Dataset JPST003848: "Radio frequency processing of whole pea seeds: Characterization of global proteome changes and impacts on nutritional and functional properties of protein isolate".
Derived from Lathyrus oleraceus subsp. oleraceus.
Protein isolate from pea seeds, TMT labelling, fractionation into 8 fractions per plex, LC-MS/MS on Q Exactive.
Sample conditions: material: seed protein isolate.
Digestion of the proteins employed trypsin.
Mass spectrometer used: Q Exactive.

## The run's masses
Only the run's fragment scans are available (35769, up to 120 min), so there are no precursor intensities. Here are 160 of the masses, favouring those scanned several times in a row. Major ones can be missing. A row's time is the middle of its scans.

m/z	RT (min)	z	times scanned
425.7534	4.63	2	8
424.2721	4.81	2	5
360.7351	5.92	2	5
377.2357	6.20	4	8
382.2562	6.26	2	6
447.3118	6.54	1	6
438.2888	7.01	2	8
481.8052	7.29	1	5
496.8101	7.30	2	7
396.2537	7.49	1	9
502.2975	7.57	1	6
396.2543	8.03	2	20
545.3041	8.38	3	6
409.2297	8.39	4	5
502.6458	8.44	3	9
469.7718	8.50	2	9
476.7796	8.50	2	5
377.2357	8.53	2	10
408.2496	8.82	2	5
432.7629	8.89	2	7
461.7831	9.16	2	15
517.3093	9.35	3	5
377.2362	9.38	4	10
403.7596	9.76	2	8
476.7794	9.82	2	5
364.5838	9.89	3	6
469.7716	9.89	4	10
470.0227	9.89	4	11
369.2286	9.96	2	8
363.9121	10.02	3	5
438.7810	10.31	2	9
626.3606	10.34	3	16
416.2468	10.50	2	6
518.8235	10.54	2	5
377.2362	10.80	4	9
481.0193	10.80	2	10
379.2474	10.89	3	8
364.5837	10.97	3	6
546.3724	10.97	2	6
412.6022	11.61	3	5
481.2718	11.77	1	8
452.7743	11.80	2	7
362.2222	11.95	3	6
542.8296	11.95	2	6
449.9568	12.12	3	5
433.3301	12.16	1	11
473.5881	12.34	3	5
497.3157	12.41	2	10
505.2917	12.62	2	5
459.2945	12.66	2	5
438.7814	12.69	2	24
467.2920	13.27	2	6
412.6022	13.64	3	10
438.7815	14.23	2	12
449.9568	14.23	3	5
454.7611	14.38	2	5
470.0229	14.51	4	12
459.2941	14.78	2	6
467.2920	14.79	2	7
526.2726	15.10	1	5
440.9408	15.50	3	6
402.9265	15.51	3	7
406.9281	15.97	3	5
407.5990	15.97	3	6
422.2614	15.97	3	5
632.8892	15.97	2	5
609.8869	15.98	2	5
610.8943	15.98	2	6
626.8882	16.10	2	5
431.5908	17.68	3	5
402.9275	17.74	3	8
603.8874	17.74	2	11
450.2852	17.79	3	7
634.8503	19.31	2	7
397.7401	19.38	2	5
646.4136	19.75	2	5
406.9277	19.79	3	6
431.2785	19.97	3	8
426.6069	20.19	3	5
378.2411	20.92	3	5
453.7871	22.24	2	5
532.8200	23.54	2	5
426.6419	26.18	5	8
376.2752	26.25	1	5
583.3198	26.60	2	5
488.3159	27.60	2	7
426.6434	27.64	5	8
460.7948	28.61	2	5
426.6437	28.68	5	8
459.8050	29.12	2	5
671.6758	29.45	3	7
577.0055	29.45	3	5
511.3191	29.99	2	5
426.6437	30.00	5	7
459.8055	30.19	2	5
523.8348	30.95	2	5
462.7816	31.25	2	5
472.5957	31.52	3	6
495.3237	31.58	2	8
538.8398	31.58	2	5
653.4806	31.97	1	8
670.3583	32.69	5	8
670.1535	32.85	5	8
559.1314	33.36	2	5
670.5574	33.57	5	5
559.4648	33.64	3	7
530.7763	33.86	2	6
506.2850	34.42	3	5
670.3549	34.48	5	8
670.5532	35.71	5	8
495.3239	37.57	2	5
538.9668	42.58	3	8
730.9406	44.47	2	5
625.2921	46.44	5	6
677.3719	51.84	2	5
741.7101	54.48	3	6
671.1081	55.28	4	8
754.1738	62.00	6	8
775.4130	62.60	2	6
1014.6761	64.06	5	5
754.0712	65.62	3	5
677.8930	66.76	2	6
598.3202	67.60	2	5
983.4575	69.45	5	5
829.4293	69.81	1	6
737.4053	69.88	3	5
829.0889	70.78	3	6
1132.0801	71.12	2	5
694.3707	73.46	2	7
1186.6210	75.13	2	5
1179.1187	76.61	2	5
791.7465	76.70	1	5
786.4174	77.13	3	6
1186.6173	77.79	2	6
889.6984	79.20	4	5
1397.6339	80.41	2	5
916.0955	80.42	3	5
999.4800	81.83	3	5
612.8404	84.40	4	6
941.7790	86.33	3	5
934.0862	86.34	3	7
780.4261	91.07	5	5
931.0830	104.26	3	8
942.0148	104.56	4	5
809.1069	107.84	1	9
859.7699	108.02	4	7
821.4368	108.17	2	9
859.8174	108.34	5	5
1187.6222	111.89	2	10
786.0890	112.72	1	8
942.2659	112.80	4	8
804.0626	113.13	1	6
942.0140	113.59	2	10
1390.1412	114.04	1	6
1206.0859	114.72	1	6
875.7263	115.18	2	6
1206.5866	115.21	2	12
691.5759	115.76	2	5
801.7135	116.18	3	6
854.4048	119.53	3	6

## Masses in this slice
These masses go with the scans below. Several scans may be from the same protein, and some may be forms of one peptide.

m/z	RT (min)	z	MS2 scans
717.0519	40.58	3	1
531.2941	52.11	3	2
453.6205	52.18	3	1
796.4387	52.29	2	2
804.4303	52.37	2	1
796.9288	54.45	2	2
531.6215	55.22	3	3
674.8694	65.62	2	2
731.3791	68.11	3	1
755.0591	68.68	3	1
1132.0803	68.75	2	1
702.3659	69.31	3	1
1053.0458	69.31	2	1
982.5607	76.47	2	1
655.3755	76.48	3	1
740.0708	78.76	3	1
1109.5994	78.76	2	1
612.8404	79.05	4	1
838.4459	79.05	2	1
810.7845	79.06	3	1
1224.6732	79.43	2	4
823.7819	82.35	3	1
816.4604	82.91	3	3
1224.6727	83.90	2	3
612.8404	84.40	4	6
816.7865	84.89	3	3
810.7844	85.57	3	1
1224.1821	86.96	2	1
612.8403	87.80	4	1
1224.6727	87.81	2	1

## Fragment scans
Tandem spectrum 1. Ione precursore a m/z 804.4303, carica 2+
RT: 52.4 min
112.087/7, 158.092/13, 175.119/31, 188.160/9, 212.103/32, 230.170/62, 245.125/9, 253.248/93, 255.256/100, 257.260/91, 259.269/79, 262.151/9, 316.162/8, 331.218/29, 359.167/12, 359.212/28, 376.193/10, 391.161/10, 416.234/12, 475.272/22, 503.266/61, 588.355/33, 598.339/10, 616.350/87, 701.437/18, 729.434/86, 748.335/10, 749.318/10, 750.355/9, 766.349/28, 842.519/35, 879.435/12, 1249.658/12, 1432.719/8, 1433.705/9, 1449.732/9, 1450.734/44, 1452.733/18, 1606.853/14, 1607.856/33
Best match: (+229.16)-EGSLLLP(+15.99)NYNSR [leaning, 70%]
Protein: Vicilin 47k (vc-2, D3VNE0), if the peptide is right
Peak assignments: 112.09: imm R-NH3, 158.09: y(1)-NH3, 175.12: y(1), 230.17: whole tag, 245.13: y(2)-NH3, 262.15: y(2), 331.22: a(1), 359.17: y(3)-NH3, 359.21: b(1), 376.19: y(3), 391.16: internal P(+15.99)NY, 416.23: b(2), 475.27: a(3), 503.27: b(3), 588.36: a(4), 598.34: b(4)-H2O, 616.35: b(4), 701.44: a(5), 729.43: b(5), 748.34: y(6)-H2O, 749.32: y(6)-NH3, 766.35: y(6), 842.52: b(6), 879.44: y(7), 1249.66: y(11), 1607.86: precursor

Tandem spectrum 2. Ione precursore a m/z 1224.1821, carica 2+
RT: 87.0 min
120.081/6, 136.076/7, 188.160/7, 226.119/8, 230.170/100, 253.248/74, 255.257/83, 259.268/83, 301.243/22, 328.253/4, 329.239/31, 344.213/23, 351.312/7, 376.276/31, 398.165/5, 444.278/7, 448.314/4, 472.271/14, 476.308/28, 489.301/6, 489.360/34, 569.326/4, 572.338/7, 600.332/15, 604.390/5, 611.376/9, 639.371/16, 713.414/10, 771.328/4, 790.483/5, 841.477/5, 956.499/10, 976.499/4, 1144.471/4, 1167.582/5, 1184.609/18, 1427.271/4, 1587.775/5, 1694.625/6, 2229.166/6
Best match: (+229.16)-NQQLQDLDLFVNSVDLK(+229.16) [tentative, 50%]; or (+229.16)-NQQLQDLDIFVNSVDIK(+229.16) [tentative, 50%]
Protein: Vicilin 47k (vc-2, D3VNE0)
Peak assignments, assuming the first: 120.08: imm F, 230.17: whole tag, 344.21: b(1), 376.28: y(1), 444.28: a(2), 472.27: b(2), 489.36: y(2), 572.34: a(3), 600.33: b(3), 604.39: y(3), 713.41: b(4), 790.48: y(5), 841.48: b(5), 956.50: b(6), 1167.58: b(8)-NH3, 1184.61: b(8)

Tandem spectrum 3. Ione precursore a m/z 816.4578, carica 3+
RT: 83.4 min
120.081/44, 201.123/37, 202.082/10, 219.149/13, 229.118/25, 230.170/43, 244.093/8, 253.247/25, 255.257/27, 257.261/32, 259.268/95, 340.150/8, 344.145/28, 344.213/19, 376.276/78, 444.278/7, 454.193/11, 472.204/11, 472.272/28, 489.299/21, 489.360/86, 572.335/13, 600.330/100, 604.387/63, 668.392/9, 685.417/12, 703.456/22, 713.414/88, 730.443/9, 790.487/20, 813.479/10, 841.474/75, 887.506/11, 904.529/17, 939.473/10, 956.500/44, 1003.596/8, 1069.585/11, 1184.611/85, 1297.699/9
Best match: (+229.16)-NQQLQDLDLFVNSVDLK(+229.16) [tentative, 50%]; or (+229.16)-NQQLQDLDIFVNSVDIK(+229.16) [tentative, 50%]
Protein: Vicilin 47k (vc-2, D3VNE0)
Peak assignments, assuming the first: 120.08: imm F, 201.12: internal DL-CO, 202.08: internal NS, 229.12: internal DL, 230.17: whole tag, 244.09: internal QD, 344.15: internal DLD, 344.21: b(1), 376.28: y(1), 444.28: a(2), 472.20: internal QDLD, 472.27: b(2), 489.36: y(2), 572.34: a(3), 600.33: b(3), 604.39: y(3), 685.42: a(4), 703.46: y(4), 713.41: b(4), 790.49: y(5), 813.48: a(5), 841.47: b(5), 887.51: y(6)-NH3, 904.53: y(6), 939.47: b(6)-NH3, 956.50: b(6), 1003.60: y(7), 1069.59: b(7), 1184.61: b(8), 1297.70: b(9)

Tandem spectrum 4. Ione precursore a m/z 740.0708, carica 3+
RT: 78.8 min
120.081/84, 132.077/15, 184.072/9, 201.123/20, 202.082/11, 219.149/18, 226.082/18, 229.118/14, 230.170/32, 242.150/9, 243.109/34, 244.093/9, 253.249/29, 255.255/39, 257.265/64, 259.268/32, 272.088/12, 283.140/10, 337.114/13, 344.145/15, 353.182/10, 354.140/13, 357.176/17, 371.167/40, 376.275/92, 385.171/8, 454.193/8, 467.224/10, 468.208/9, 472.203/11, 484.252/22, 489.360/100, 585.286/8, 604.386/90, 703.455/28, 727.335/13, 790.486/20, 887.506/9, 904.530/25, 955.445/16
Best match: NQQLQDLDLFVNSVDLK(+229.16) [tentative, 50%]; or NQQLQDLDIFVNSVDIK(+229.16) [tentative, 50%]
Protein: Vicilin 47k (vc-2, D3VNE0)
Peak assignments, assuming the first: 120.08: imm F, 184.07: internal NS-H2O, 201.12: internal DL-CO, 202.08: internal NS, 226.08: b(2)-NH3, 229.12: internal DL, 230.17: whole tag, 242.15: internal QL, 243.11: b(2), 244.09: internal QD, 344.15: internal DLD, 354.14: b(3)-NH3, 357.18: internal LQD, 371.17: b(3), 376.28: y(1), 467.22: b(4)-NH3, 472.20: internal QDLD, 484.25: b(4), 489.36: y(2), 604.39: y(3), 703.46: y(4), 727.34: b(6), 790.49: y(5), 887.51: y(6)-NH3, 904.53: y(6), 955.45: b(8)

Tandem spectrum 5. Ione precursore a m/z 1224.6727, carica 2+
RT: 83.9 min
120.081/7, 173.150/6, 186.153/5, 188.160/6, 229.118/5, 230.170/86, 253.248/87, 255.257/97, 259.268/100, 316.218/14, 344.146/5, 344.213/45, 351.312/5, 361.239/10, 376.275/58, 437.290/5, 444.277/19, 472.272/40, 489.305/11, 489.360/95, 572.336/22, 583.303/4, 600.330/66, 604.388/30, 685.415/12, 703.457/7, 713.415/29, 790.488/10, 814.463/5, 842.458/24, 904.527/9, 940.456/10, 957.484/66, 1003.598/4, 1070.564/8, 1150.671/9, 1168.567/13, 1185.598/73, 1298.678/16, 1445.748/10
Best match: (+229.16)-NQQLQ(+0.98)DLDLFVNSVDLK(+229.16) [tentative, 50%]; or (+229.16)-NQQLQ(+0.98)DLDIFVNSVDIK(+229.16) [tentative, 50%]
Protein: Vicilin 47k (vc-2, D3VNE0)
Peak assignments, assuming the first: 120.08: imm F, 229.12: internal DL, 230.17: whole tag, 316.22: a(1), 344.15: internal DLD, 344.21: b(1), 376.28: y(1), 444.28: a(2), 472.27: b(2), 489.36: y(2), 572.34: a(3), 583.30: b(3)-NH3, 600.33: b(3), 604.39: y(3), 685.42: a(4), 703.46: y(4), 713.42: b(4), 790.49: y(5), 814.46: a(5), 842.46: b(5), 904.53: y(6), 940.46: b(6)-NH3, 957.48: b(6), 1003.60: y(7), 1070.56: b(7), 1150.67: y(8), 1168.57: b(8)-NH3, 1185.60: b(8), 1298.68: b(9), 1445.75: b(10)

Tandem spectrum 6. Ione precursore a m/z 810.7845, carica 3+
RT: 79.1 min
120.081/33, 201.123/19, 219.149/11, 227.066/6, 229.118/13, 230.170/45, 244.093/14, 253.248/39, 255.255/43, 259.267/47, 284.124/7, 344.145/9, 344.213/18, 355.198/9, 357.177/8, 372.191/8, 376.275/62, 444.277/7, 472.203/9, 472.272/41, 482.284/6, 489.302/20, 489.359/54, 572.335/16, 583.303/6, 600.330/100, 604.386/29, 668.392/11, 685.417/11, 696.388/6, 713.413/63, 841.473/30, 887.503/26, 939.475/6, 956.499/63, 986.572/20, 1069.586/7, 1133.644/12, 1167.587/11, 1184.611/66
Best match: (+229.16)-NQQLQDLDLFVN(-17.03)SVDLK(+229.16) [doubtful, 35%]; or (+229.16)-NQQLQDLDIFVN(-17.03)SVDIK(+229.16) [doubtful, 35%]
Protein: Vicilin 47k (vc-2, D3VNE0), if the peptide is right
Peak assignments, assuming the first: 120.08: imm F, 201.12: internal DL-CO, 229.12: internal DL, 230.17: whole tag, 244.09: internal QD, 284.12: internal VN(-17.03)S, 344.15: internal DLD, 344.21: b(1), 357.18: internal LQD, 376.28: y(1), 444.28: a(2), 472.20: internal QDLD, 472.27: b(2), 489.36: y(2), 572.34: a(3), 583.30: b(3)-NH3, 600.33: b(3), 604.39: y(3), 685.42: a(4), 696.39: b(4)-NH3, 713.41: b(4), 841.47: b(5), 887.50: y(6), 939.48: b(6)-NH3, 956.50: b(6), 986.57: y(7), 1069.59: b(7), 1133.64: y(8), 1167.59: b(8)-NH3, 1184.61: b(8)

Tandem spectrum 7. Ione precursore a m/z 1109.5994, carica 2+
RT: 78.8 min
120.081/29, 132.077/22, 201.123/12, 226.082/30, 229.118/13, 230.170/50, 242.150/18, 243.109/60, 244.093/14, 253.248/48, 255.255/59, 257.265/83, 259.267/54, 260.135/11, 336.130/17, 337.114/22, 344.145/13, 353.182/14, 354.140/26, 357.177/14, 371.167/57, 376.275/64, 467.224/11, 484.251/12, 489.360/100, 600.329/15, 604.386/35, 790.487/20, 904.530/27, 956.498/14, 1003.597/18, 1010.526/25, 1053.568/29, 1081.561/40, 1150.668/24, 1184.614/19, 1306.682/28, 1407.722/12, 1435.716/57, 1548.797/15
Best match: NQQLQDLDLFVNSVDLK(+229.16) [tentative, 50%]; or NQQLQDLDIFVNSVDIK(+229.16) [tentative, 50%]
Protein: Vicilin 47k (vc-2, D3VNE0)
Peak assignments, assuming the first: 120.08: imm F, 201.12: internal DL-CO, 226.08: b(2)-NH3, 229.12: internal DL, 230.17: whole tag, 242.15: internal QL, 243.11: b(2), 244.09: internal QD, 344.15: internal DLD, 354.14: b(3)-NH3, 357.18: internal LQD, 371.17: b(3), 376.28: y(1), 467.22: b(4)-NH3, 484.25: b(4), 489.36: y(2), 604.39: y(3), 790.49: y(5), 904.53: y(6), 1003.60: y(7), 1150.67: y(8)

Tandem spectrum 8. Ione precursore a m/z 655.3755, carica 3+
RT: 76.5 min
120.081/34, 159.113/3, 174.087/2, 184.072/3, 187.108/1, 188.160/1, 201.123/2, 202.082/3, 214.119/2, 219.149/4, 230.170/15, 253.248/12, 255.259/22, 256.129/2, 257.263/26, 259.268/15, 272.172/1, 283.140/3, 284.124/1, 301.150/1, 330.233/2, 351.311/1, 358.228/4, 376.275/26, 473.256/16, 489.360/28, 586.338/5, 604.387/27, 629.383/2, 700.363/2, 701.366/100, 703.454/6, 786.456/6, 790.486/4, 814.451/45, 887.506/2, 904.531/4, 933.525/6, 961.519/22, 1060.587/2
Best match: (+229.16)-QDLDLFVNSVDLK(+229.16) [tentative, 50%]; or (+229.16)-QDLDIFVNSVDIK(+229.16) [tentative, 50%]
Protein: Vicilin 47k (vc-2, D3VNE0)
Peak assignments, assuming the first: 120.08: imm F, 159.11: internal SV-CO, 174.09: internal NS-CO, 184.07: internal NS-H2O, 187.11: internal SV, 202.08: internal NS, 214.12: internal VN, 230.17: whole tag, 283.14: internal VNS-H2O, 301.15: internal VNS, 330.23: a(1), 358.23: b(1), 376.28: y(1), 473.26: b(2), 489.36: y(2), 586.34: b(3), 604.39: y(3), 701.37: b(4), 703.45: y(4), 786.46: a(5), 790.49: y(5), 814.45: b(5), 887.51: y(6)-NH3, 904.53: y(6), 933.53: a(6), 961.52: b(6), 1060.59: b(7)

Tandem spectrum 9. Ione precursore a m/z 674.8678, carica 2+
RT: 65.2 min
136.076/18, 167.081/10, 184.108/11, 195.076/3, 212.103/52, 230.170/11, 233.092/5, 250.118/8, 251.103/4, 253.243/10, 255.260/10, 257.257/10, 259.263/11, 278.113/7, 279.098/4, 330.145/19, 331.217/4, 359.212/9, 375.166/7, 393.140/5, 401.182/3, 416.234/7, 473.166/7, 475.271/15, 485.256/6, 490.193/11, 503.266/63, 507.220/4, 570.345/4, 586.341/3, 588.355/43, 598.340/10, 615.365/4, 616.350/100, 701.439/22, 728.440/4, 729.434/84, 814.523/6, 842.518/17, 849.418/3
Best match: (+229.16)-EGSLLLPNYN [confident, 99%]
Protein: Vicilin 47k (vc-2, D3VNE0)
Peak assignments: 136.08: imm Y, 184.11: internal PN-CO, 212.10: internal PN, 230.17: whole tag, 278.11: y(2)-H2O, 279.10: y(2)-NH3, 331.22: a(1), 359.21: b(1), 375.17: internal PNY, 393.14: y(3)-NH3, 416.23: b(2), 475.27: a(3), 485.26: b(3)-H2O, 490.19: y(4)-NH3, 503.27: b(3), 507.22: y(4), 588.36: a(4), 598.34: b(4)-H2O, 616.35: b(4), 701.44: a(5), 729.43: b(5), 814.52: a(6), 842.52: b(6)

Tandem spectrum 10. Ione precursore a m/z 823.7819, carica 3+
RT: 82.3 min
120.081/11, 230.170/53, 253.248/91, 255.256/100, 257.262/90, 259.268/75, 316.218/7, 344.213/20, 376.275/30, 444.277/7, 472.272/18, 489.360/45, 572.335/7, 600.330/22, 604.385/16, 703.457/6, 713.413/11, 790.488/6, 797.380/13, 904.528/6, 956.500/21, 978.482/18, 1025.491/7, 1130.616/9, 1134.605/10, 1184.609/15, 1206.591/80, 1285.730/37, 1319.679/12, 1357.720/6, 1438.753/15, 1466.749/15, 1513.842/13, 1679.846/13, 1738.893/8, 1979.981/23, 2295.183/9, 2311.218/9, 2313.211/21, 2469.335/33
Best match: (+229.16)-NQQLQDLDLFVNSVDLK(+229.16) plus a sodium ion in place of a proton (+21.982 Da), site not determined [tentative, 45%]; or (+229.16)-NQQLQDLDIFVNSVDIK(+229.16), carrying a sodium ion in place of a proton (+21.982 Da) at an undetermined site [tentative, 45%]
Protein: Vicilin 47k (vc-2, D3VNE0)
Peak assignments, assuming the first: 120.08: imm F, 230.17: whole tag, 316.22: a(1), 344.21: b(1), 376.28: y(1), 444.28: a(2), 472.27: b(2), 489.36: y(2), 572.34: a(3), 600.33: b(3), 604.39: y(3), 703.46: y(4), 713.41: b(4), 790.49: y(5), 904.53: y(6), 956.50: b(6), 1206.59: b(8), 1319.68: b(9), 1438.75: a(10), 1466.75: b(10), 1513.84: y(11), 1679.85: b(12), 2469.34: precursor

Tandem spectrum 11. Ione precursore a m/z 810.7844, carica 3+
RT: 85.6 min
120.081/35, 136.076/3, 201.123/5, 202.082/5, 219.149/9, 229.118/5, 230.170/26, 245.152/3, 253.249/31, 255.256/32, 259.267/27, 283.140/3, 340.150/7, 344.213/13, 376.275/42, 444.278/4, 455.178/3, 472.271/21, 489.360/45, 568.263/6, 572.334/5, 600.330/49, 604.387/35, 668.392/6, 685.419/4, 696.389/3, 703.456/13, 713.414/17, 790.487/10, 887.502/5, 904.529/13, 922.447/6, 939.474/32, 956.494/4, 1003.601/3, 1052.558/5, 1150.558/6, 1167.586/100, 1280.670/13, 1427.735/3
Best match: (+229.16)-NQQLQ(-17.03)DLDLFVNSVDLK(+229.16) [doubtful, 35%]; or (+229.16)-NQQLQ(-17.03)DLDIFVNSVDIK(+229.16) [doubtful, 35%]
Protein: Vicilin 47k (vc-2, D3VNE0), if the peptide is right
Peak assignments, assuming the first: 120.08: imm F, 201.12: internal DL-CO, 202.08: internal NS, 229.12: internal DL, 230.17: whole tag, 340.15: internal LQ(-17.03)D, 344.21: b(1), 376.28: y(1), 444.28: a(2), 455.18: internal Q(-17.03)DLD, 472.27: b(2), 489.36: y(2), 572.33: a(3), 600.33: b(3), 604.39: y(3), 685.42: a(4), 696.39: b(4)-NH3, 703.46: y(4), 713.41: b(4), 790.49: y(5), 887.50: y(6)-NH3, 904.53: y(6), 922.45: b(6)-NH3, 939.47: b(6), 1003.60: y(7), 1052.56: b(7), 1150.56: b(8)-NH3, 1167.59: b(8), 1280.67: b(9), 1427.74: b(10)

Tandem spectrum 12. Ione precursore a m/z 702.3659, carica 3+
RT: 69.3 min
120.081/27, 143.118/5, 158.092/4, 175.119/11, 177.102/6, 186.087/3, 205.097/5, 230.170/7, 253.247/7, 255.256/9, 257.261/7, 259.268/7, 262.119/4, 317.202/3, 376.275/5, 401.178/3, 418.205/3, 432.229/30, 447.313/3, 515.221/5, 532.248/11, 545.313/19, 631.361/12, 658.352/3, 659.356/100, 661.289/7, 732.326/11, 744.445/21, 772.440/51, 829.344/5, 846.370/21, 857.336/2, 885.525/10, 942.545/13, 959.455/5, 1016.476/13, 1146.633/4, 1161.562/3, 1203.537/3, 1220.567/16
Best match: (+229.16)-SDLNLIGFGINAENNER [confident, 99%]
Protein: Vicilin 47k (vc-2, D3VNE0)
Peak assignments: 120.08: imm F, 158.09: y(1)-NH3, 175.12: y(1), 177.10: internal GF-CO, 186.09: internal NA, 205.10: internal GF, 230.17: whole tag, 262.12: internal GFG, 317.20: b(1), 401.18: y(3)-NH3, 418.21: y(3), 432.23: b(2), 515.22: y(4)-NH3, 532.25: y(4), 545.31: b(3), 631.36: a(4), 659.36: b(4), 661.29: y(5), 732.33: y(6), 744.45: a(5), 772.44: b(5), 829.34: y(7)-NH3, 846.37: y(7), 885.53: b(6), 942.55: b(7), 959.46: y(8), 1016.48: y(9), 1146.63: b(9), 1203.54: y(11)-NH3, 1220.57: y(11)

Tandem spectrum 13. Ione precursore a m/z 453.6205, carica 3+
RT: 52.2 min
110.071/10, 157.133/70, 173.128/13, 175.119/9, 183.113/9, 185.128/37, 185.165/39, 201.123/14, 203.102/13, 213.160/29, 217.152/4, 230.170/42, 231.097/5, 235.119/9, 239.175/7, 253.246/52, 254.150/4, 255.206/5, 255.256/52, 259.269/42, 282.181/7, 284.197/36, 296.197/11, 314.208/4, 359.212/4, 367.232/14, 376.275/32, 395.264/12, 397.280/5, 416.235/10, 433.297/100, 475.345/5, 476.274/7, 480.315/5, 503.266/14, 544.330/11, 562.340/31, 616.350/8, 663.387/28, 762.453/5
Best match: AIVIVTVTEGK(+229.16) [confident, 99%]
Protein: Vicilin 47k (vc-2, D3VNE0)
Peak assignments: 157.13: a(2), 173.13: internal VT-CO, 183.11: internal VT-H2O, 185.13: b(2), 185.17: internal IV-CO, 201.12: internal VT, 203.10: internal TE-CO, 213.16: internal IV, 217.15: y(2)(2+), 230.17: whole tag, 231.10: internal TE, 284.20: b(3), 296.20: internal IVT-H2O, 314.21: internal IVT, 376.28: y(1), 397.28: b(4), 433.30: y(2), 544.33: y(3)-H2O, 562.34: y(3), 663.39: y(4), 762.45: y(5)

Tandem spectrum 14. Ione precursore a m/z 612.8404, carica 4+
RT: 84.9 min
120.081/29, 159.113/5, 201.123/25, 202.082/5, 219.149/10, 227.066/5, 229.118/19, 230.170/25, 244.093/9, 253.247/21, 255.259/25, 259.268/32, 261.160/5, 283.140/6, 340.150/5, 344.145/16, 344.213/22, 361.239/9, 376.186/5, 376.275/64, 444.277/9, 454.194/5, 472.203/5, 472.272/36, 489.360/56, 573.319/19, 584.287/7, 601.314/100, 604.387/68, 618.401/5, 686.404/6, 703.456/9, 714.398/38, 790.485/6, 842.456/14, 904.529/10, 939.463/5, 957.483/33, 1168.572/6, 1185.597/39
Best match: (+229.16)-NQQ(+0.98)LQDLDLFVNSVDLK(+229.16) [tentative, 50%]; or (+229.16)-NQQ(+0.98)LQDLDIFVNSVDIK(+229.16) [tentative, 50%]
Protein: Vicilin 47k (vc-2, D3VNE0)
Peak assignments, assuming the first: 120.08: imm F, 201.12: internal DL-CO, 202.08: internal NS, 229.12: internal DL, 230.17: whole tag, 244.09: internal QD, 261.16: internal LF, 344.15: internal DLD, 344.21: b(1), 376.19: internal DLF, 376.28: y(1), 444.28: a(2), 472.20: internal QDLD, 472.27: b(2), 489.36: y(2), 573.32: a(3), 584.29: b(3)-NH3, 601.31: b(3), 604.39: y(3), 686.40: a(4), 703.46: y(4), 714.40: b(4), 790.49: y(5), 842.46: b(5), 904.53: y(6), 957.48: b(6), 1168.57: b(8)-NH3, 1185.60: b(8)

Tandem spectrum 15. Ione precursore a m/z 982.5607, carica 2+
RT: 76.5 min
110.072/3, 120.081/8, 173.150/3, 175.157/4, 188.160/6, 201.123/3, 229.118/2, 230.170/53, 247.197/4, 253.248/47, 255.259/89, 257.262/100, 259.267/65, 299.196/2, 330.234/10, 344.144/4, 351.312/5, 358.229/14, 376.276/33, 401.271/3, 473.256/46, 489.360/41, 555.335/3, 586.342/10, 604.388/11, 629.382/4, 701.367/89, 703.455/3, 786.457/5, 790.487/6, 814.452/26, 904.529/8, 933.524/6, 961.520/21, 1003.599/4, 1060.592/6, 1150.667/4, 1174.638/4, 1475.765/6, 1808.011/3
Best match: (+229.16)-QDLDLFVNSVDLK(+229.16) [tentative, 50%]; or (+229.16)-QDLDIFVNSVDIK(+229.16) [tentative, 50%]
Protein: Vicilin 47k (vc-2, D3VNE0)
Peak assignments, assuming the first: 120.08: imm F, 201.12: internal DL-CO, 229.12: internal DL, 230.17: whole tag, 330.23: a(1), 344.14: internal DLD, 358.23: b(1), 376.28: y(1), 473.26: b(2), 489.36: y(2), 586.34: b(3), 604.39: y(3), 701.37: b(4), 703.46: y(4), 786.46: a(5), 790.49: y(5), 814.45: b(5), 904.53: y(6), 933.52: a(6), 961.52: b(6), 1003.60: y(7), 1060.59: b(7), 1150.67: y(8), 1174.64: b(8), 1475.77: b(11)

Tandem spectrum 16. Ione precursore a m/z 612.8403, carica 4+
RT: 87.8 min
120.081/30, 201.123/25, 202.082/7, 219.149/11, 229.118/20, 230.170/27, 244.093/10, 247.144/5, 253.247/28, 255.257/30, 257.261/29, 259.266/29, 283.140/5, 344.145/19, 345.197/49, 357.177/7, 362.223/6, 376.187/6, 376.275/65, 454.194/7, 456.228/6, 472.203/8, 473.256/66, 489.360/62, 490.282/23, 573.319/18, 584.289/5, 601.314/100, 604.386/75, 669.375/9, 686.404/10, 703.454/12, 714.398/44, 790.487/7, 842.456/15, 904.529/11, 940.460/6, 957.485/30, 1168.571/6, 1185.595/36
Best match: (+229.16)-N(+0.98)QQLQDLDLFVNSVDLK(+229.16) [tentative, 50%]; or (+229.16)-N(+0.98)QQLQDLDIFVNSVDIK(+229.16) [tentative, 50%]
Protein: Vicilin 47k (vc-2, D3VNE0)
Peak assignments, assuming the first: 120.08: imm F, 201.12: internal DL-CO, 202.08: internal NS, 219.15: internal FV-CO, 229.12: internal DL, 230.17: whole tag, 244.09: internal QD, 247.14: internal FV, 344.15: internal DLD, 345.20: b(1), 357.18: internal LQD, 376.19: internal DLF, 376.28: y(1), 456.23: b(2)-NH3, 472.20: internal QDLD, 473.26: b(2), 489.36: y(2), 573.32: a(3), 584.29: b(3)-NH3, 601.31: b(3), 604.39: y(3), 686.40: a(4), 703.45: y(4), 714.40: b(4), 790.49: y(5), 842.46: b(5), 904.53: y(6), 940.46: b(6)-NH3, 957.49: b(6), 1168.57: b(8)-NH3, 1185.60: b(8)

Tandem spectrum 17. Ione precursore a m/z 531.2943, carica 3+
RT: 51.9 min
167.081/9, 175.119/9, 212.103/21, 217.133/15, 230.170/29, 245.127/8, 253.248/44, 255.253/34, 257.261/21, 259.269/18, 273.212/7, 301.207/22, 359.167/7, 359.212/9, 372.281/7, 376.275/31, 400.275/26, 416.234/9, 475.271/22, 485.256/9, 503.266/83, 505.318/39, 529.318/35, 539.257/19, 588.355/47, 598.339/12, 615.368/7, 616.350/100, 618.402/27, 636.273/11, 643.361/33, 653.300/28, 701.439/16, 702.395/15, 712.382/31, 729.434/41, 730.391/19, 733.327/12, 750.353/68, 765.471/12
Against scan 9, this peptide measures about 243.14 Da heavier. Shared peaks include scan 9's b(1), b(2), b(3), b(4) and b(5). Shifted by that mass: that scan's y(4) to 750.35 (y(6) here).
Best match: (+229.16)-EGSLLLPNYNSR [confident, 99%]
Protein: Vicilin 47k (vc-2, D3VNE0)
Peak assignments: 175.12: y(1), 212.10: internal PN, 230.17: whole tag, 245.13: y(2)-NH3, 359.17: y(3)-NH3, 359.21: b(1), 416.23: b(2), 475.27: a(3), 485.26: b(3)-H2O, 503.27: b(3), 539.26: y(4), 588.36: a(4), 598.34: b(4)-H2O, 616.35: b(4), 636.27: y(5)-NH3, 653.30: y(5), 701.44: a(5), 729.43: b(5), 733.33: y(6)-NH3, 750.35: y(6)
Probable second peptide in the scan: (+229.16)-AVENSPFLEK(+229.16), 3+, precursor 531.31. Ions: 376.28: y(1), 400.28: b(2), 505.32: y(2), 529.32: b(3), 618.40: y(3), 643.36: b(4), 730.39: b(5), 765.47: y(4)

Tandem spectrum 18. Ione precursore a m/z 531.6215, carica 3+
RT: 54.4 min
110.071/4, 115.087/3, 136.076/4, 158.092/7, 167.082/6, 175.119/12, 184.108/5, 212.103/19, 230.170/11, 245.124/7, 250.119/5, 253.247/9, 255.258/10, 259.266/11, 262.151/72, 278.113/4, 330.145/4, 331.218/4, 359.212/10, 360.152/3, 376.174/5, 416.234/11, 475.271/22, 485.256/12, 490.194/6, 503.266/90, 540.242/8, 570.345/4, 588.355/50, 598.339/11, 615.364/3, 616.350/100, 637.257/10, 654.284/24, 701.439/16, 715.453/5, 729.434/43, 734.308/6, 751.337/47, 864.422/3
Relative to scan 17, the neutral mass is about 0.98 Da heavier. Shared peaks include that scan's b(1), b(2), b(3), b(4), b(5) and y(1). Moved by the same mass: that scan's y(4) to 540.24, y(5) to 654.28, y(6) to 751.34.
Best match: (+229.16)-EGSLLLPNYN(+0.98)SR [confident, 99%]
Protein: Vicilin 47k (vc-2, D3VNE0)
Peak assignments: 136.08: imm Y, 158.09: y(1)-NH3, 175.12: y(1), 184.11: internal PN-CO, 212.10: internal PN, 230.17: whole tag, 245.12: y(2)-NH3, 250.12: internal NY-CO, 262.15: y(2), 278.11: internal NY, 331.22: a(1), 359.21: b(1), 360.15: y(3)-NH3, 376.17: y(6)(2+), 416.23: b(2), 475.27: a(3), 485.26: b(3)-H2O, 490.19: internal PNYN(+0.98), 503.27: b(3), 540.24: y(4), 588.36: a(4), 598.34: b(4)-H2O, 616.35: b(4), 637.26: y(5)-NH3, 654.28: y(5), 701.44: a(5), 729.43: b(5), 734.31: y(6)-NH3, 751.34: y(6), 864.42: y(7)

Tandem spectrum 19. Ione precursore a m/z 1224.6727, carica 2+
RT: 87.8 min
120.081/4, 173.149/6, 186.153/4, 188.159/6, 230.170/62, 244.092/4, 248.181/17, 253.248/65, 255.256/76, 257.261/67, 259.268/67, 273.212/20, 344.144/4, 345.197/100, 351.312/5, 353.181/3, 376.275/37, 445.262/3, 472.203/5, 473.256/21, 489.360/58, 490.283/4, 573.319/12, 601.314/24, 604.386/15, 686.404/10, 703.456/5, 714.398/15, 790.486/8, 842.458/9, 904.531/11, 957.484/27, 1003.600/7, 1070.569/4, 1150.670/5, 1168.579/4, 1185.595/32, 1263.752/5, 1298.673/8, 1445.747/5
Best match: (+229.16)-N(+0.98)QQLQDLDLFVNSVDLK(+229.16) [tentative, 50%]; or (+229.16)-N(+0.98)QQLQDLDIFVNSVDIK(+229.16) [tentative, 50%]
Protein: Vicilin 47k (vc-2, D3VNE0)
Peak assignments, assuming the first: 120.08: imm F, 230.17: whole tag, 244.09: internal QD, 344.14: internal DLD, 345.20: b(1), 376.28: y(1), 445.26: a(2), 472.20: internal QDLD, 473.26: b(2), 489.36: y(2), 573.32: a(3), 601.31: b(3), 604.39: y(3), 686.40: a(4), 703.46: y(4), 714.40: b(4), 790.49: y(5), 842.46: b(5), 904.53: y(6), 957.48: b(6), 1003.60: y(7), 1070.57: b(7), 1150.67: y(8), 1168.58: b(8)-NH3, 1185.60: b(8), 1263.75: y(9), 1298.67: b(9), 1445.75: b(10)

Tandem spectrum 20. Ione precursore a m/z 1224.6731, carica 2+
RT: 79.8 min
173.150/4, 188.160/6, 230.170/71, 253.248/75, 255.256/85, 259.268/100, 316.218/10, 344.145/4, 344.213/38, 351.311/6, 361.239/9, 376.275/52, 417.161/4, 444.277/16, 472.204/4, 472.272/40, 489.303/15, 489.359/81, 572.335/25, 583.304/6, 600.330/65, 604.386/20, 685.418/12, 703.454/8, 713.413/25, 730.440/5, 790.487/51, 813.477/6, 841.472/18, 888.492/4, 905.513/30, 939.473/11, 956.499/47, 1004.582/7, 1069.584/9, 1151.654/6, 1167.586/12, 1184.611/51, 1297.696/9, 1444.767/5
Best match: (+229.16)-NQQLQDLDLFVN(+0.98)SVDLK(+229.16) [tentative, 50%]; or (+229.16)-NQQLQDLDIFVN(+0.98)SVDIK(+229.16) [tentative, 50%]
Protein: Vicilin 47k (vc-2, D3VNE0)
Peak assignments, assuming the first: 230.17: whole tag, 316.22: a(1), 344.15: internal DLD, 344.21: b(1), 376.28: y(1), 417.16: internal N(+0.98)SVD, 444.28: a(2), 472.20: internal QDLD, 472.27: b(2), 489.36: y(2), 572.34: a(3), 583.30: b(3)-NH3, 600.33: b(3), 604.39: y(3), 685.42: a(4), 703.45: y(4), 713.41: b(4), 790.49: y(5), 813.48: a(5), 841.47: b(5), 888.49: y(6)-NH3, 905.51: y(6), 939.47: b(6)-NH3, 956.50: b(6), 1004.58: y(7), 1069.58: b(7), 1151.65: y(8), 1167.59: b(8)-NH3, 1184.61: b(8), 1297.70: b(9), 1444.77: b(10)

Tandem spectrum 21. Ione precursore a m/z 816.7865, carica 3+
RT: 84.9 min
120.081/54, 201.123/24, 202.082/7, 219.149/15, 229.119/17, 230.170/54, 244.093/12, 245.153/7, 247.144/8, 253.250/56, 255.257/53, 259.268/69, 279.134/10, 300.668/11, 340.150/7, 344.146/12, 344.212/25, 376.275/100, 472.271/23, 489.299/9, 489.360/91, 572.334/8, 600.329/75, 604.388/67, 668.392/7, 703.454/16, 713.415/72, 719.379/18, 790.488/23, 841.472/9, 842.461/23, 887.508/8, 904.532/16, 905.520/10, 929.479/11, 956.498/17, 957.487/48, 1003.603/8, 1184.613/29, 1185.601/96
Best match: (+229.16)-NQQLQ(+0.98)DLDLFVNSVDLK(+229.16) [tentative, 45%]; or (+229.16)-NQQLQ(+0.98)DLDIFVNSVDIK(+229.16) [tentative, 45%]; or (+229.16)-NQQLQDLDLFVNSVDLK(+229.16) selected as M+1 [doubtful, 5%]
Protein: Vicilin 47k (vc-2, D3VNE0)
Peak assignments, assuming the first: 120.08: imm F, 201.12: internal DL-CO, 202.08: internal NS, 219.15: internal FV-CO, 229.12: internal DL, 230.17: whole tag, 247.14: internal FV, 344.15: internal DLD, 344.21: b(1), 376.28: y(1), 472.27: b(2), 489.36: y(2), 572.33: a(3), 600.33: b(3), 604.39: y(3), 703.45: y(4), 713.42: b(4), 790.49: y(5), 842.46: b(5), 887.51: y(6)-NH3, 904.53: y(6), 957.49: b(6), 1003.60: y(7), 1185.60: b(8)

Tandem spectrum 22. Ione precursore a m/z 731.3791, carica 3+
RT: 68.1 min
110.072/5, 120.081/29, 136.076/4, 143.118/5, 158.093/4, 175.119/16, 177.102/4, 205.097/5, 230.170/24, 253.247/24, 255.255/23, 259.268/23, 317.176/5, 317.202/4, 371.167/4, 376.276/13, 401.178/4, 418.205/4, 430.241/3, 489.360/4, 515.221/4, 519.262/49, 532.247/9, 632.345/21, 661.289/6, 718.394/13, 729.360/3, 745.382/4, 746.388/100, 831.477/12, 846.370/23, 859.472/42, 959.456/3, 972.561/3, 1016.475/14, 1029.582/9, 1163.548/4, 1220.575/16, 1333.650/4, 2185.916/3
Relative to scan 12, the neutral mass is about 87.04 Da heavier. Recurring here: scan 12's y(1), y(3), y(4), y(5), y(7), y(8), y(9) and y(11). Moved by the same mass: scan 12's b(2) to 519.26 (b(3) here), b(3) to 632.35 (b(4) here), b(4) to 746.39 (b(5) here), b(5) to 859.47 (b(6) here), b(6) to 972.56 (b(7) here).
Best match: (+229.16)-SSDLNLIGFGINAENNER [confident, 99%]
Protein: Vicilin 47k (vc-2, D3VNE0)
Peak assignments: 120.08: imm F, 158.09: y(1)-NH3, 175.12: y(1), 177.10: internal GF-CO, 205.10: internal GF, 230.17: whole tag, 317.20: b(1), 401.18: y(3)-NH3, 418.21: y(3), 515.22: y(4)-NH3, 519.26: b(3), 532.25: y(4), 632.35: b(4), 661.29: y(5), 718.39: a(5), 729.36: b(5)-NH3, 746.39: b(5), 831.48: a(6), 846.37: y(7), 859.47: b(6), 959.46: y(8), 972.56: b(7), 1016.48: y(9), 1029.58: b(8), 1163.55: y(10), 1220.58: y(11), 1333.65: y(12)

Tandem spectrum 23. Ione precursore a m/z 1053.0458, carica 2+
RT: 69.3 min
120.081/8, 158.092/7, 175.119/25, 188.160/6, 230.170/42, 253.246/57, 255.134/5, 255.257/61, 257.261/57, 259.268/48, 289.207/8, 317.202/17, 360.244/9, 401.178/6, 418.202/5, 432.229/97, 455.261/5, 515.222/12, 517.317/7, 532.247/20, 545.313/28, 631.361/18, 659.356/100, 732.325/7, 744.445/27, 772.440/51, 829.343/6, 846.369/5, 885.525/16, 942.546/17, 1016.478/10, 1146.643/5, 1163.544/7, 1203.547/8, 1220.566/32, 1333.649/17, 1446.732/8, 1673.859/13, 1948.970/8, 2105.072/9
The same neutral mass as scan 12, in a different charge state and at about the same time. Recurring here: scan 12's b(9), y(1), y(3), y(4), y(6), y(7), y(9) and y(11).
Best match: (+229.16)-SDLNLIGFGINAENNER [confident, 99%]
Protein: Vicilin 47k (vc-2, D3VNE0)
Peak assignments: 120.08: imm F, 158.09: y(1)-NH3, 175.12: y(1), 230.17: whole tag, 289.21: a(1), 317.20: b(1), 401.18: y(3)-NH3, 418.20: y(3), 432.23: b(2), 515.22: y(4)-NH3, 517.32: a(3), 532.25: y(4), 545.31: b(3), 631.36: a(4), 659.36: b(4), 732.33: y(6), 744.45: a(5), 772.44: b(5), 829.34: y(7)-NH3, 846.37: y(7), 885.53: b(6), 942.55: b(7), 1016.48: y(9), 1146.64: b(9), 1163.54: y(10), 1203.55: y(11)-NH3, 1220.57: y(11), 1333.65: y(12), 1446.73: y(13), 1673.86: y(15), 2105.07: precursor

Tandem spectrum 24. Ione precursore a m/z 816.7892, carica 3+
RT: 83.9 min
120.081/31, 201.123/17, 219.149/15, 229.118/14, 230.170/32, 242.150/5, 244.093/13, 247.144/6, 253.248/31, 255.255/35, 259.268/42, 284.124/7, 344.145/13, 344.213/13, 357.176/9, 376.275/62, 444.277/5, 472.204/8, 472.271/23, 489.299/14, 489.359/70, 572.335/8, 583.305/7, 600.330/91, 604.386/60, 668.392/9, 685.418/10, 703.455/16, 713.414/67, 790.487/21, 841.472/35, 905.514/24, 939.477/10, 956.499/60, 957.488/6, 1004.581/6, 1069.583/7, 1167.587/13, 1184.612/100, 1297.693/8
Best match: (+229.16)-NQQLQDLDLFVN(+0.98)SVDLK(+229.16) [tentative, 50%]; or (+229.16)-NQQLQDLDIFVN(+0.98)SVDIK(+229.16) [tentative, 50%]
Protein: Vicilin 47k (vc-2, D3VNE0)
Peak assignments, assuming the first: 120.08: imm F, 201.12: internal DL-CO, 219.15: internal FV-CO, 229.12: internal DL, 230.17: whole tag, 242.15: internal QL, 244.09: internal QD, 247.14: internal FV, 344.15: internal DLD, 344.21: b(1), 357.18: internal LQD, 376.28: y(1), 444.28: a(2), 472.20: internal QDLD, 472.27: b(2), 489.36: y(2), 572.34: a(3), 583.31: b(3)-NH3, 600.33: b(3), 604.39: y(3), 685.42: a(4), 703.46: y(4), 713.41: b(4), 790.49: y(5), 841.47: b(5), 905.51: y(6), 939.48: b(6)-NH3, 956.50: b(6), 1004.58: y(7), 1069.58: b(7), 1167.59: b(8)-NH3, 1184.61: b(8), 1297.69: b(9)

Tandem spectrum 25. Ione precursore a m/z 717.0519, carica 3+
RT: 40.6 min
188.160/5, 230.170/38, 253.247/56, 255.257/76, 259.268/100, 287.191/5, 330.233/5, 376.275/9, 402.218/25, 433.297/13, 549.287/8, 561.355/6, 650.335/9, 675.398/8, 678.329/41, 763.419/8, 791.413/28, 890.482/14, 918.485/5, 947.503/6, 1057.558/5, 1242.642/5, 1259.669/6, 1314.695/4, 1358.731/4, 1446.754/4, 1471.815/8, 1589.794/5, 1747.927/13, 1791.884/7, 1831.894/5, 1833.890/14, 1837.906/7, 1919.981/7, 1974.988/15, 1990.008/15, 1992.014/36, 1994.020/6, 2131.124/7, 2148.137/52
Best match: (+229.16)-GDFELVGQRNENQGK(+229.16) [confident, 99%]
Protein: Vicilin 47k (vc-2, D3VNE0)
Peak assignments: 230.17: whole tag, 287.19: b(1), 376.28: y(1), 402.22: b(2), 433.30: y(2), 549.29: b(3), 561.36: y(3), 650.34: a(4), 675.40: y(4), 678.33: b(4), 763.42: a(5), 791.41: b(5), 890.48: b(6), 918.49: y(6), 947.50: b(7), 1057.56: b(8)-H2O, 1242.64: y(9)-NH3, 1259.67: y(9), 1358.73: y(10), 1471.82: y(11), 1747.93: y(13)

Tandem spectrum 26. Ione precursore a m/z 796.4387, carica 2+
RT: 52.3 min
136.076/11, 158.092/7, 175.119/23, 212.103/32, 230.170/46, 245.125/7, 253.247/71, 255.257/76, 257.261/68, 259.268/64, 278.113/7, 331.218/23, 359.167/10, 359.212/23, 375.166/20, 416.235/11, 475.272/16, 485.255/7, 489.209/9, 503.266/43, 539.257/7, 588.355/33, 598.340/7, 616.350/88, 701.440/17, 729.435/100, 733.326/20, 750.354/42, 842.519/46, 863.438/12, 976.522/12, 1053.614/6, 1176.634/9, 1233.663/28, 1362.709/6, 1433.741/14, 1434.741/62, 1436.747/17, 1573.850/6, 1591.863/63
The same neutral mass as scan 17, in a different charge state and at about the same time. Shared peaks include scan 17's b(1), b(2), b(3), b(4), b(5), y(1), y(4) and y(6).
Best match: (+229.16)-EGSLLLPNYNSR [confident, 99%]
Protein: Vicilin 47k (vc-2, D3VNE0)
Peak assignments: 136.08: imm Y, 158.09: y(1)-NH3, 175.12: y(1), 212.10: internal PN, 230.17: whole tag, 245.13: y(2)-NH3, 278.11: internal NY, 331.22: a(1), 359.17: y(3)-NH3, 359.21: b(1), 375.17: internal PNY, 416.24: b(2), 475.27: a(3), 485.26: b(3)-H2O, 489.21: internal PNYN, 503.27: b(3), 539.26: y(4), 588.36: a(4), 598.34: b(4)-H2O, 616.35: b(4), 701.44: a(5), 729.44: b(5), 733.33: y(6)-NH3, 750.35: y(6), 842.52: b(6), 863.44: y(7), 976.52: y(8), 1053.61: b(8), 1176.63: y(10), 1233.66: y(11), 1591.86: precursor

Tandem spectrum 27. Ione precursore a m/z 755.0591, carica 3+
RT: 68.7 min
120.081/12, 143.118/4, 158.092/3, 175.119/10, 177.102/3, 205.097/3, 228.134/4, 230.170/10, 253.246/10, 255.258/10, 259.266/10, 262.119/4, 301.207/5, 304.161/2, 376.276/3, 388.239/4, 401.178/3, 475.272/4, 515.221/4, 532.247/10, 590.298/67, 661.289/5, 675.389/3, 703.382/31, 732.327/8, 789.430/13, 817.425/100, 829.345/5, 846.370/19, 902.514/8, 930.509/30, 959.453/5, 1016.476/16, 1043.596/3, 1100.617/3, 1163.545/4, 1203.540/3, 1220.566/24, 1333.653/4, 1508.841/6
Relative to scan 22, this peptide measures about 71.04 Da heavier. Recurring here: scan 22's y(4), y(5), y(7), y(8), y(9), y(10), y(11) and y(12). Shifted by that mass: that scan's b(1) to 388.24 (b(2) here), b(3) to 590.30 (b(4) here), b(4) to 703.38 (b(5) here), b(5) to 817.43 (b(6) here), b(6) to 930.51 (b(7) here).
Best match: (+229.16)-ASSDLNLIGFGINAENNER [confident, 99%]
Protein: Vicilin 47k (vc-2, D3VNE0)
Peak assignments: 120.08: imm F, 158.09: y(1)-NH3, 175.12: y(1), 177.10: internal GF-CO, 205.10: internal GF, 228.13: internal LN, 230.17: whole tag, 262.12: internal GFG, 301.21: b(1), 304.16: y(2), 388.24: b(2), 401.18: y(3)-NH3, 475.27: b(3), 515.22: y(4)-NH3, 532.25: y(4), 590.30: b(4), 661.29: y(5), 675.39: a(5), 703.38: b(5), 732.33: y(6), 789.43: a(6), 817.43: b(6), 829.35: y(7)-NH3, 846.37: y(7), 902.51: a(7), 930.51: b(7), 959.45: y(8), 1016.48: y(9), 1043.60: b(8), 1100.62: b(9), 1163.55: y(10), 1203.54: y(11)-NH3, 1220.57: y(11), 1333.65: y(12)

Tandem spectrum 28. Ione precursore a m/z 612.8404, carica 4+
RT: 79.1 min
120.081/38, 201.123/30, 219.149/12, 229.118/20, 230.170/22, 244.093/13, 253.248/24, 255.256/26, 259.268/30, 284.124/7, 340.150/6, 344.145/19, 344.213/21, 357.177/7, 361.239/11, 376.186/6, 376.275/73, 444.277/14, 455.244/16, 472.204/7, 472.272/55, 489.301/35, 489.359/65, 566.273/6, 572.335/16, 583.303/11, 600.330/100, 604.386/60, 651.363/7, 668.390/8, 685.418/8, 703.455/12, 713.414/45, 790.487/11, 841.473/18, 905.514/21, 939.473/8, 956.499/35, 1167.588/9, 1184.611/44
Best match: (+229.16)-NQQLQDLDLFVN(+0.98)SVDLK(+229.16) [tentative, 50%]; or (+229.16)-NQQLQDLDIFVN(+0.98)SVDIK(+229.16) [tentative, 50%]
Protein: Vicilin 47k (vc-2, D3VNE0)
Peak assignments, assuming the first: 120.08: imm F, 201.12: internal DL-CO, 229.12: internal DL, 230.17: whole tag, 244.09: internal QD, 344.15: internal DLD, 344.21: b(1), 357.18: internal LQD, 376.19: internal DLF, 376.28: y(1), 444.28: a(2), 455.24: b(2)-NH3, 472.20: internal QDLD, 472.27: b(2), 489.36: y(2), 572.34: a(3), 583.30: b(3)-NH3, 600.33: b(3), 604.39: y(3), 685.42: a(4), 703.46: y(4), 713.41: b(4), 790.49: y(5), 841.47: b(5), 905.51: y(6), 939.47: b(6)-NH3, 956.50: b(6), 1167.59: b(8)-NH3, 1184.61: b(8)

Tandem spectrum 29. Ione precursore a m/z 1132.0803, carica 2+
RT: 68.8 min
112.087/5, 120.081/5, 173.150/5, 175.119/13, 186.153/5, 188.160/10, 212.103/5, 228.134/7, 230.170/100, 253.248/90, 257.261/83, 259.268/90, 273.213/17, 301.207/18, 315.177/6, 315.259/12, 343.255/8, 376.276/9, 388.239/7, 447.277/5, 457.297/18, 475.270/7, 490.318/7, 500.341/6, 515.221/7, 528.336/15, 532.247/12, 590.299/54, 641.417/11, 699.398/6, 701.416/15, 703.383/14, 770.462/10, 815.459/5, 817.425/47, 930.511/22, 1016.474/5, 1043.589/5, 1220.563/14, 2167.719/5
Same neutral mass as scan 27, at another charge and at about the same time. Recurring here: that scan's b(5), b(6), b(7), b(8), y(1), y(4), y(9) and y(11).
Best match: (+229.16)-ASSDLNLIGFGINAENNER [confident, 99%]
Protein: Vicilin 47k (vc-2, D3VNE0)
Peak assignments: 112.09: imm R-NH3, 120.08: imm F, 175.12: y(1), 230.17: whole tag, 273.21: a(1), 301.21: b(1), 388.24: b(2), 447.28: a(3), 475.27: b(3), 515.22: y(4)-NH3, 532.25: y(4), 590.30: b(4), 703.38: b(5), 817.43: b(6), 930.51: b(7), 1016.47: y(9), 1043.59: b(8), 1220.56: y(11)

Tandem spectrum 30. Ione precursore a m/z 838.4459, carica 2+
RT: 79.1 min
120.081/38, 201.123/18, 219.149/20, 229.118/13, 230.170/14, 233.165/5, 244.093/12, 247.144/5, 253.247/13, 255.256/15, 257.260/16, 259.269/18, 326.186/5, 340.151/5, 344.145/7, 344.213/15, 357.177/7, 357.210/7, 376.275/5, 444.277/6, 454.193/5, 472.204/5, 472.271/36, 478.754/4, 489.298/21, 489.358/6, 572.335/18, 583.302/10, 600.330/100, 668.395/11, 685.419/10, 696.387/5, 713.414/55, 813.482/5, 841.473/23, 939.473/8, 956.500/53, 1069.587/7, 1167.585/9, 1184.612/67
Best match: (+229.16)-NQQLQDLDLFVN [tentative, 50%]; or (+229.16)-NQQLQDLDIFVN [tentative, 50%]
Protein: Vicilin 47k (vc-2, D3VNE0)
Peak assignments, assuming the first: 120.08: imm F, 201.12: internal DL-CO, 219.15: internal FV-CO, 229.12: internal DL, 230.17: whole tag, 244.09: internal QD, 247.14: internal FV, 344.15: internal DLD, 344.21: b(1), 357.18: internal LQD, 444.28: a(2), 472.20: internal QDLD, 472.27: b(2), 572.34: a(3), 583.30: b(3)-NH3, 600.33: b(3), 685.42: a(4), 696.39: b(4)-NH3, 713.41: b(4), 813.48: a(5), 841.47: b(5), 939.47: b(6)-NH3, 956.50: b(6), 1069.59: b(7), 1167.59: b(8)-NH3, 1184.61: b(8)

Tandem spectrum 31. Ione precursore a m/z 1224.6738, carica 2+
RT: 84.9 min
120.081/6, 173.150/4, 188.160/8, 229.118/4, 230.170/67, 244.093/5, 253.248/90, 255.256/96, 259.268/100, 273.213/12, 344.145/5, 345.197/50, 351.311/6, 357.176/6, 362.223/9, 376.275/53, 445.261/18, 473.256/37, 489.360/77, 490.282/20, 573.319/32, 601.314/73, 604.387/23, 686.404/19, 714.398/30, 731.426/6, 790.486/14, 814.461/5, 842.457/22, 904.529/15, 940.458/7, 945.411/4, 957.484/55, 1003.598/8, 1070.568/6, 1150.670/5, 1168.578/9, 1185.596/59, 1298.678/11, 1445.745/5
Best match: (+229.16)-N(+0.98)QQLQDLDLFVNSVDLK(+229.16) [tentative, 50%]; or (+229.16)-N(+0.98)QQLQDLDIFVNSVDIK(+229.16) [tentative, 50%]
Protein: Vicilin 47k (vc-2, D3VNE0)
Peak assignments, assuming the first: 120.08: imm F, 229.12: internal DL, 230.17: whole tag, 244.09: internal QD, 344.15: internal DLD, 345.20: b(1), 357.18: internal LQD, 376.28: y(1), 445.26: a(2), 473.26: b(2), 489.36: y(2), 573.32: a(3), 601.31: b(3), 604.39: y(3), 686.40: a(4), 714.40: b(4), 790.49: y(5), 814.46: a(5), 842.46: b(5), 904.53: y(6), 940.46: b(6)-NH3, 957.48: b(6), 1003.60: y(7), 1070.57: b(7), 1150.67: y(8), 1168.58: b(8)-NH3, 1185.60: b(8), 1298.68: b(9), 1445.75: b(10)

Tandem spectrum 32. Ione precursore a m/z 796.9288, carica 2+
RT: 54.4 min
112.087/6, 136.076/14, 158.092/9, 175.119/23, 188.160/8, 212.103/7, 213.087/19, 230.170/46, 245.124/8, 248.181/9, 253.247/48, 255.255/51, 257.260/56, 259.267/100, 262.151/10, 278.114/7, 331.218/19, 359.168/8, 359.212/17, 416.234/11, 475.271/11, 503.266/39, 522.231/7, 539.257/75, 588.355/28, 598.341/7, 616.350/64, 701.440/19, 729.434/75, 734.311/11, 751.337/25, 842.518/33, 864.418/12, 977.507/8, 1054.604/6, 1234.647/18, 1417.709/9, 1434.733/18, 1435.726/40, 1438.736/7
Same neutral mass as scan 18, at another charge and at about the same time. A modification may sit on another residue here, which would move the fragments between the two sites. Recurring here: that scan's b(2), b(3), b(4), b(5), y(1), y(2), y(6) and y(7).
Best match: (+229.16)-EGSLLLPN(+0.98)YNSR [confident, 99%]
Protein: Vicilin 47k (vc-2, D3VNE0)
Peak assignments: 112.09: imm R-NH3, 136.08: imm Y, 158.09: y(1)-NH3, 175.12: y(1), 213.09: internal PN(+0.98), 230.17: whole tag, 245.12: y(2)-NH3, 262.15: y(2), 278.11: internal YN, 331.22: a(1), 359.17: y(3)-NH3, 359.21: b(1), 416.23: b(2), 475.27: a(3), 503.27: b(3), 522.23: y(4)-NH3, 539.26: y(4), 588.36: a(4), 598.34: b(4)-H2O, 616.35: b(4), 701.44: a(5), 729.43: b(5), 734.31: y(6)-NH3, 751.34: y(6), 842.52: b(6), 864.42: y(7), 977.51: y(8), 1054.60: b(8), 1234.65: y(11)

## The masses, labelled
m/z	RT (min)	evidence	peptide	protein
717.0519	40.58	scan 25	(+229.16)-GDFELVGQRNENQGK(+229.16)	vc-2
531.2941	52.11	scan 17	(+229.16)-EGSLLLPNYNSR	vc-2
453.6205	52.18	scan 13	AIVIVTVTEGK(+229.16)	vc-2
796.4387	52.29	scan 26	(+229.16)-EGSLLLPNYNSR	vc-2
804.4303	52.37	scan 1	(+229.16)-EGSLLLP(+15.99)NYNSR (uncertain)	vc-2, if the peptide is right
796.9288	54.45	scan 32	(+229.16)-EGSLLLPN(+0.98)YNSR	vc-2
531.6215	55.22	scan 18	(+229.16)-EGSLLLPNYN(+0.98)SR	vc-2
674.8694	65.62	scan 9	(+229.16)-EGSLLLPNYN	vc-2
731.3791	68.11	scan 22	(+229.16)-SSDLNLIGFGINAENNER	vc-2
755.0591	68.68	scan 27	(+229.16)-ASSDLNLIGFGINAENNER	vc-2
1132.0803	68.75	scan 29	(+229.16)-ASSDLNLIGFGINAENNER	vc-2
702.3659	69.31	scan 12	(+229.16)-SDLNLIGFGINAENNER	vc-2
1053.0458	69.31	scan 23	(+229.16)-SDLNLIGFGINAENNER	vc-2
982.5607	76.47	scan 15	(+229.16)-QDLDLFVNSVDLK(+229.16) (I or L uncertain)	vc-2
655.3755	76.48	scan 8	(+229.16)-QDLDLFVNSVDLK(+229.16) (I or L uncertain)	vc-2
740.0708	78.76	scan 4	NQQLQDLDLFVNSVDLK(+229.16) (I or L uncertain)	vc-2
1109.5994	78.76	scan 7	NQQLQDLDLFVNSVDLK(+229.16) (I or L uncertain)	vc-2
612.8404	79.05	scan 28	(+229.16)-NQQLQDLDLFVN(+0.98)SVDLK(+229.16) (I or L uncertain)	vc-2
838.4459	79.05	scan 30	(+229.16)-NQQLQDLDLFVN (I or L uncertain)	vc-2
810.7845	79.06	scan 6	(+229.16)-NQQLQDLDLFVN(-17.03)SVDLK(+229.16) (only a guess)	vc-2, if the peptide is right
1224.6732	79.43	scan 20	(+229.16)-NQQLQDLDLFVN(+0.98)SVDLK(+229.16) (I or L uncertain)	vc-2
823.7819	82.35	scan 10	(+229.16)-NQQLQDLDLFVNSVDLK(+229.16) plus a sodium ion in place of a proton (+21.982 Da), site not determined (I or L uncertain)	vc-2
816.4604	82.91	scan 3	(+229.16)-NQQLQDLDLFVNSVDLK(+229.16) (I or L uncertain)	vc-2
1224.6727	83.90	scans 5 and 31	(+229.16)-NQQLQ(+0.98)DLDLFVNSVDLK(+229.16) (I or L uncertain)	vc-2
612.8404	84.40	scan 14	(+229.16)-NQQ(+0.98)LQDLDLFVNSVDLK(+229.16) (I or L uncertain)	vc-2
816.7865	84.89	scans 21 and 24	(+229.16)-NQQLQDLDLFVN(+0.98)SVDLK(+229.16) (I or L uncertain)	vc-2
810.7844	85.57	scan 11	(+229.16)-NQQLQ(-17.03)DLDLFVNSVDLK(+229.16) (only a guess)	vc-2, if the peptide is right
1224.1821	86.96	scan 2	(+229.16)-NQQLQDLDLFVNSVDLK(+229.16) (I or L uncertain)	vc-2
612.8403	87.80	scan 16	(+229.16)-N(+0.98)QQLQDLDLFVNSVDLK(+229.16) (I or L uncertain)	vc-2
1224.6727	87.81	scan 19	(+229.16)-N(+0.98)QQLQDLDLFVNSVDLK(+229.16) (I or L uncertain)	vc-2

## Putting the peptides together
- Scans 2, 3, 4, 5, 7, 8, 9, 10, 12, 13, 14, 15, 16, 17, 18, 19, 20, 21, 22, 23, 24, 25, 26, 27, 28, 29, 30, 31 and 32: 10 peptides of Vicilin 47k (vc-2, D3VNE0). These scans cover residues 277-331 and 372-390 of its 441 residues. Scans 1, 6 and 11 may belong here too.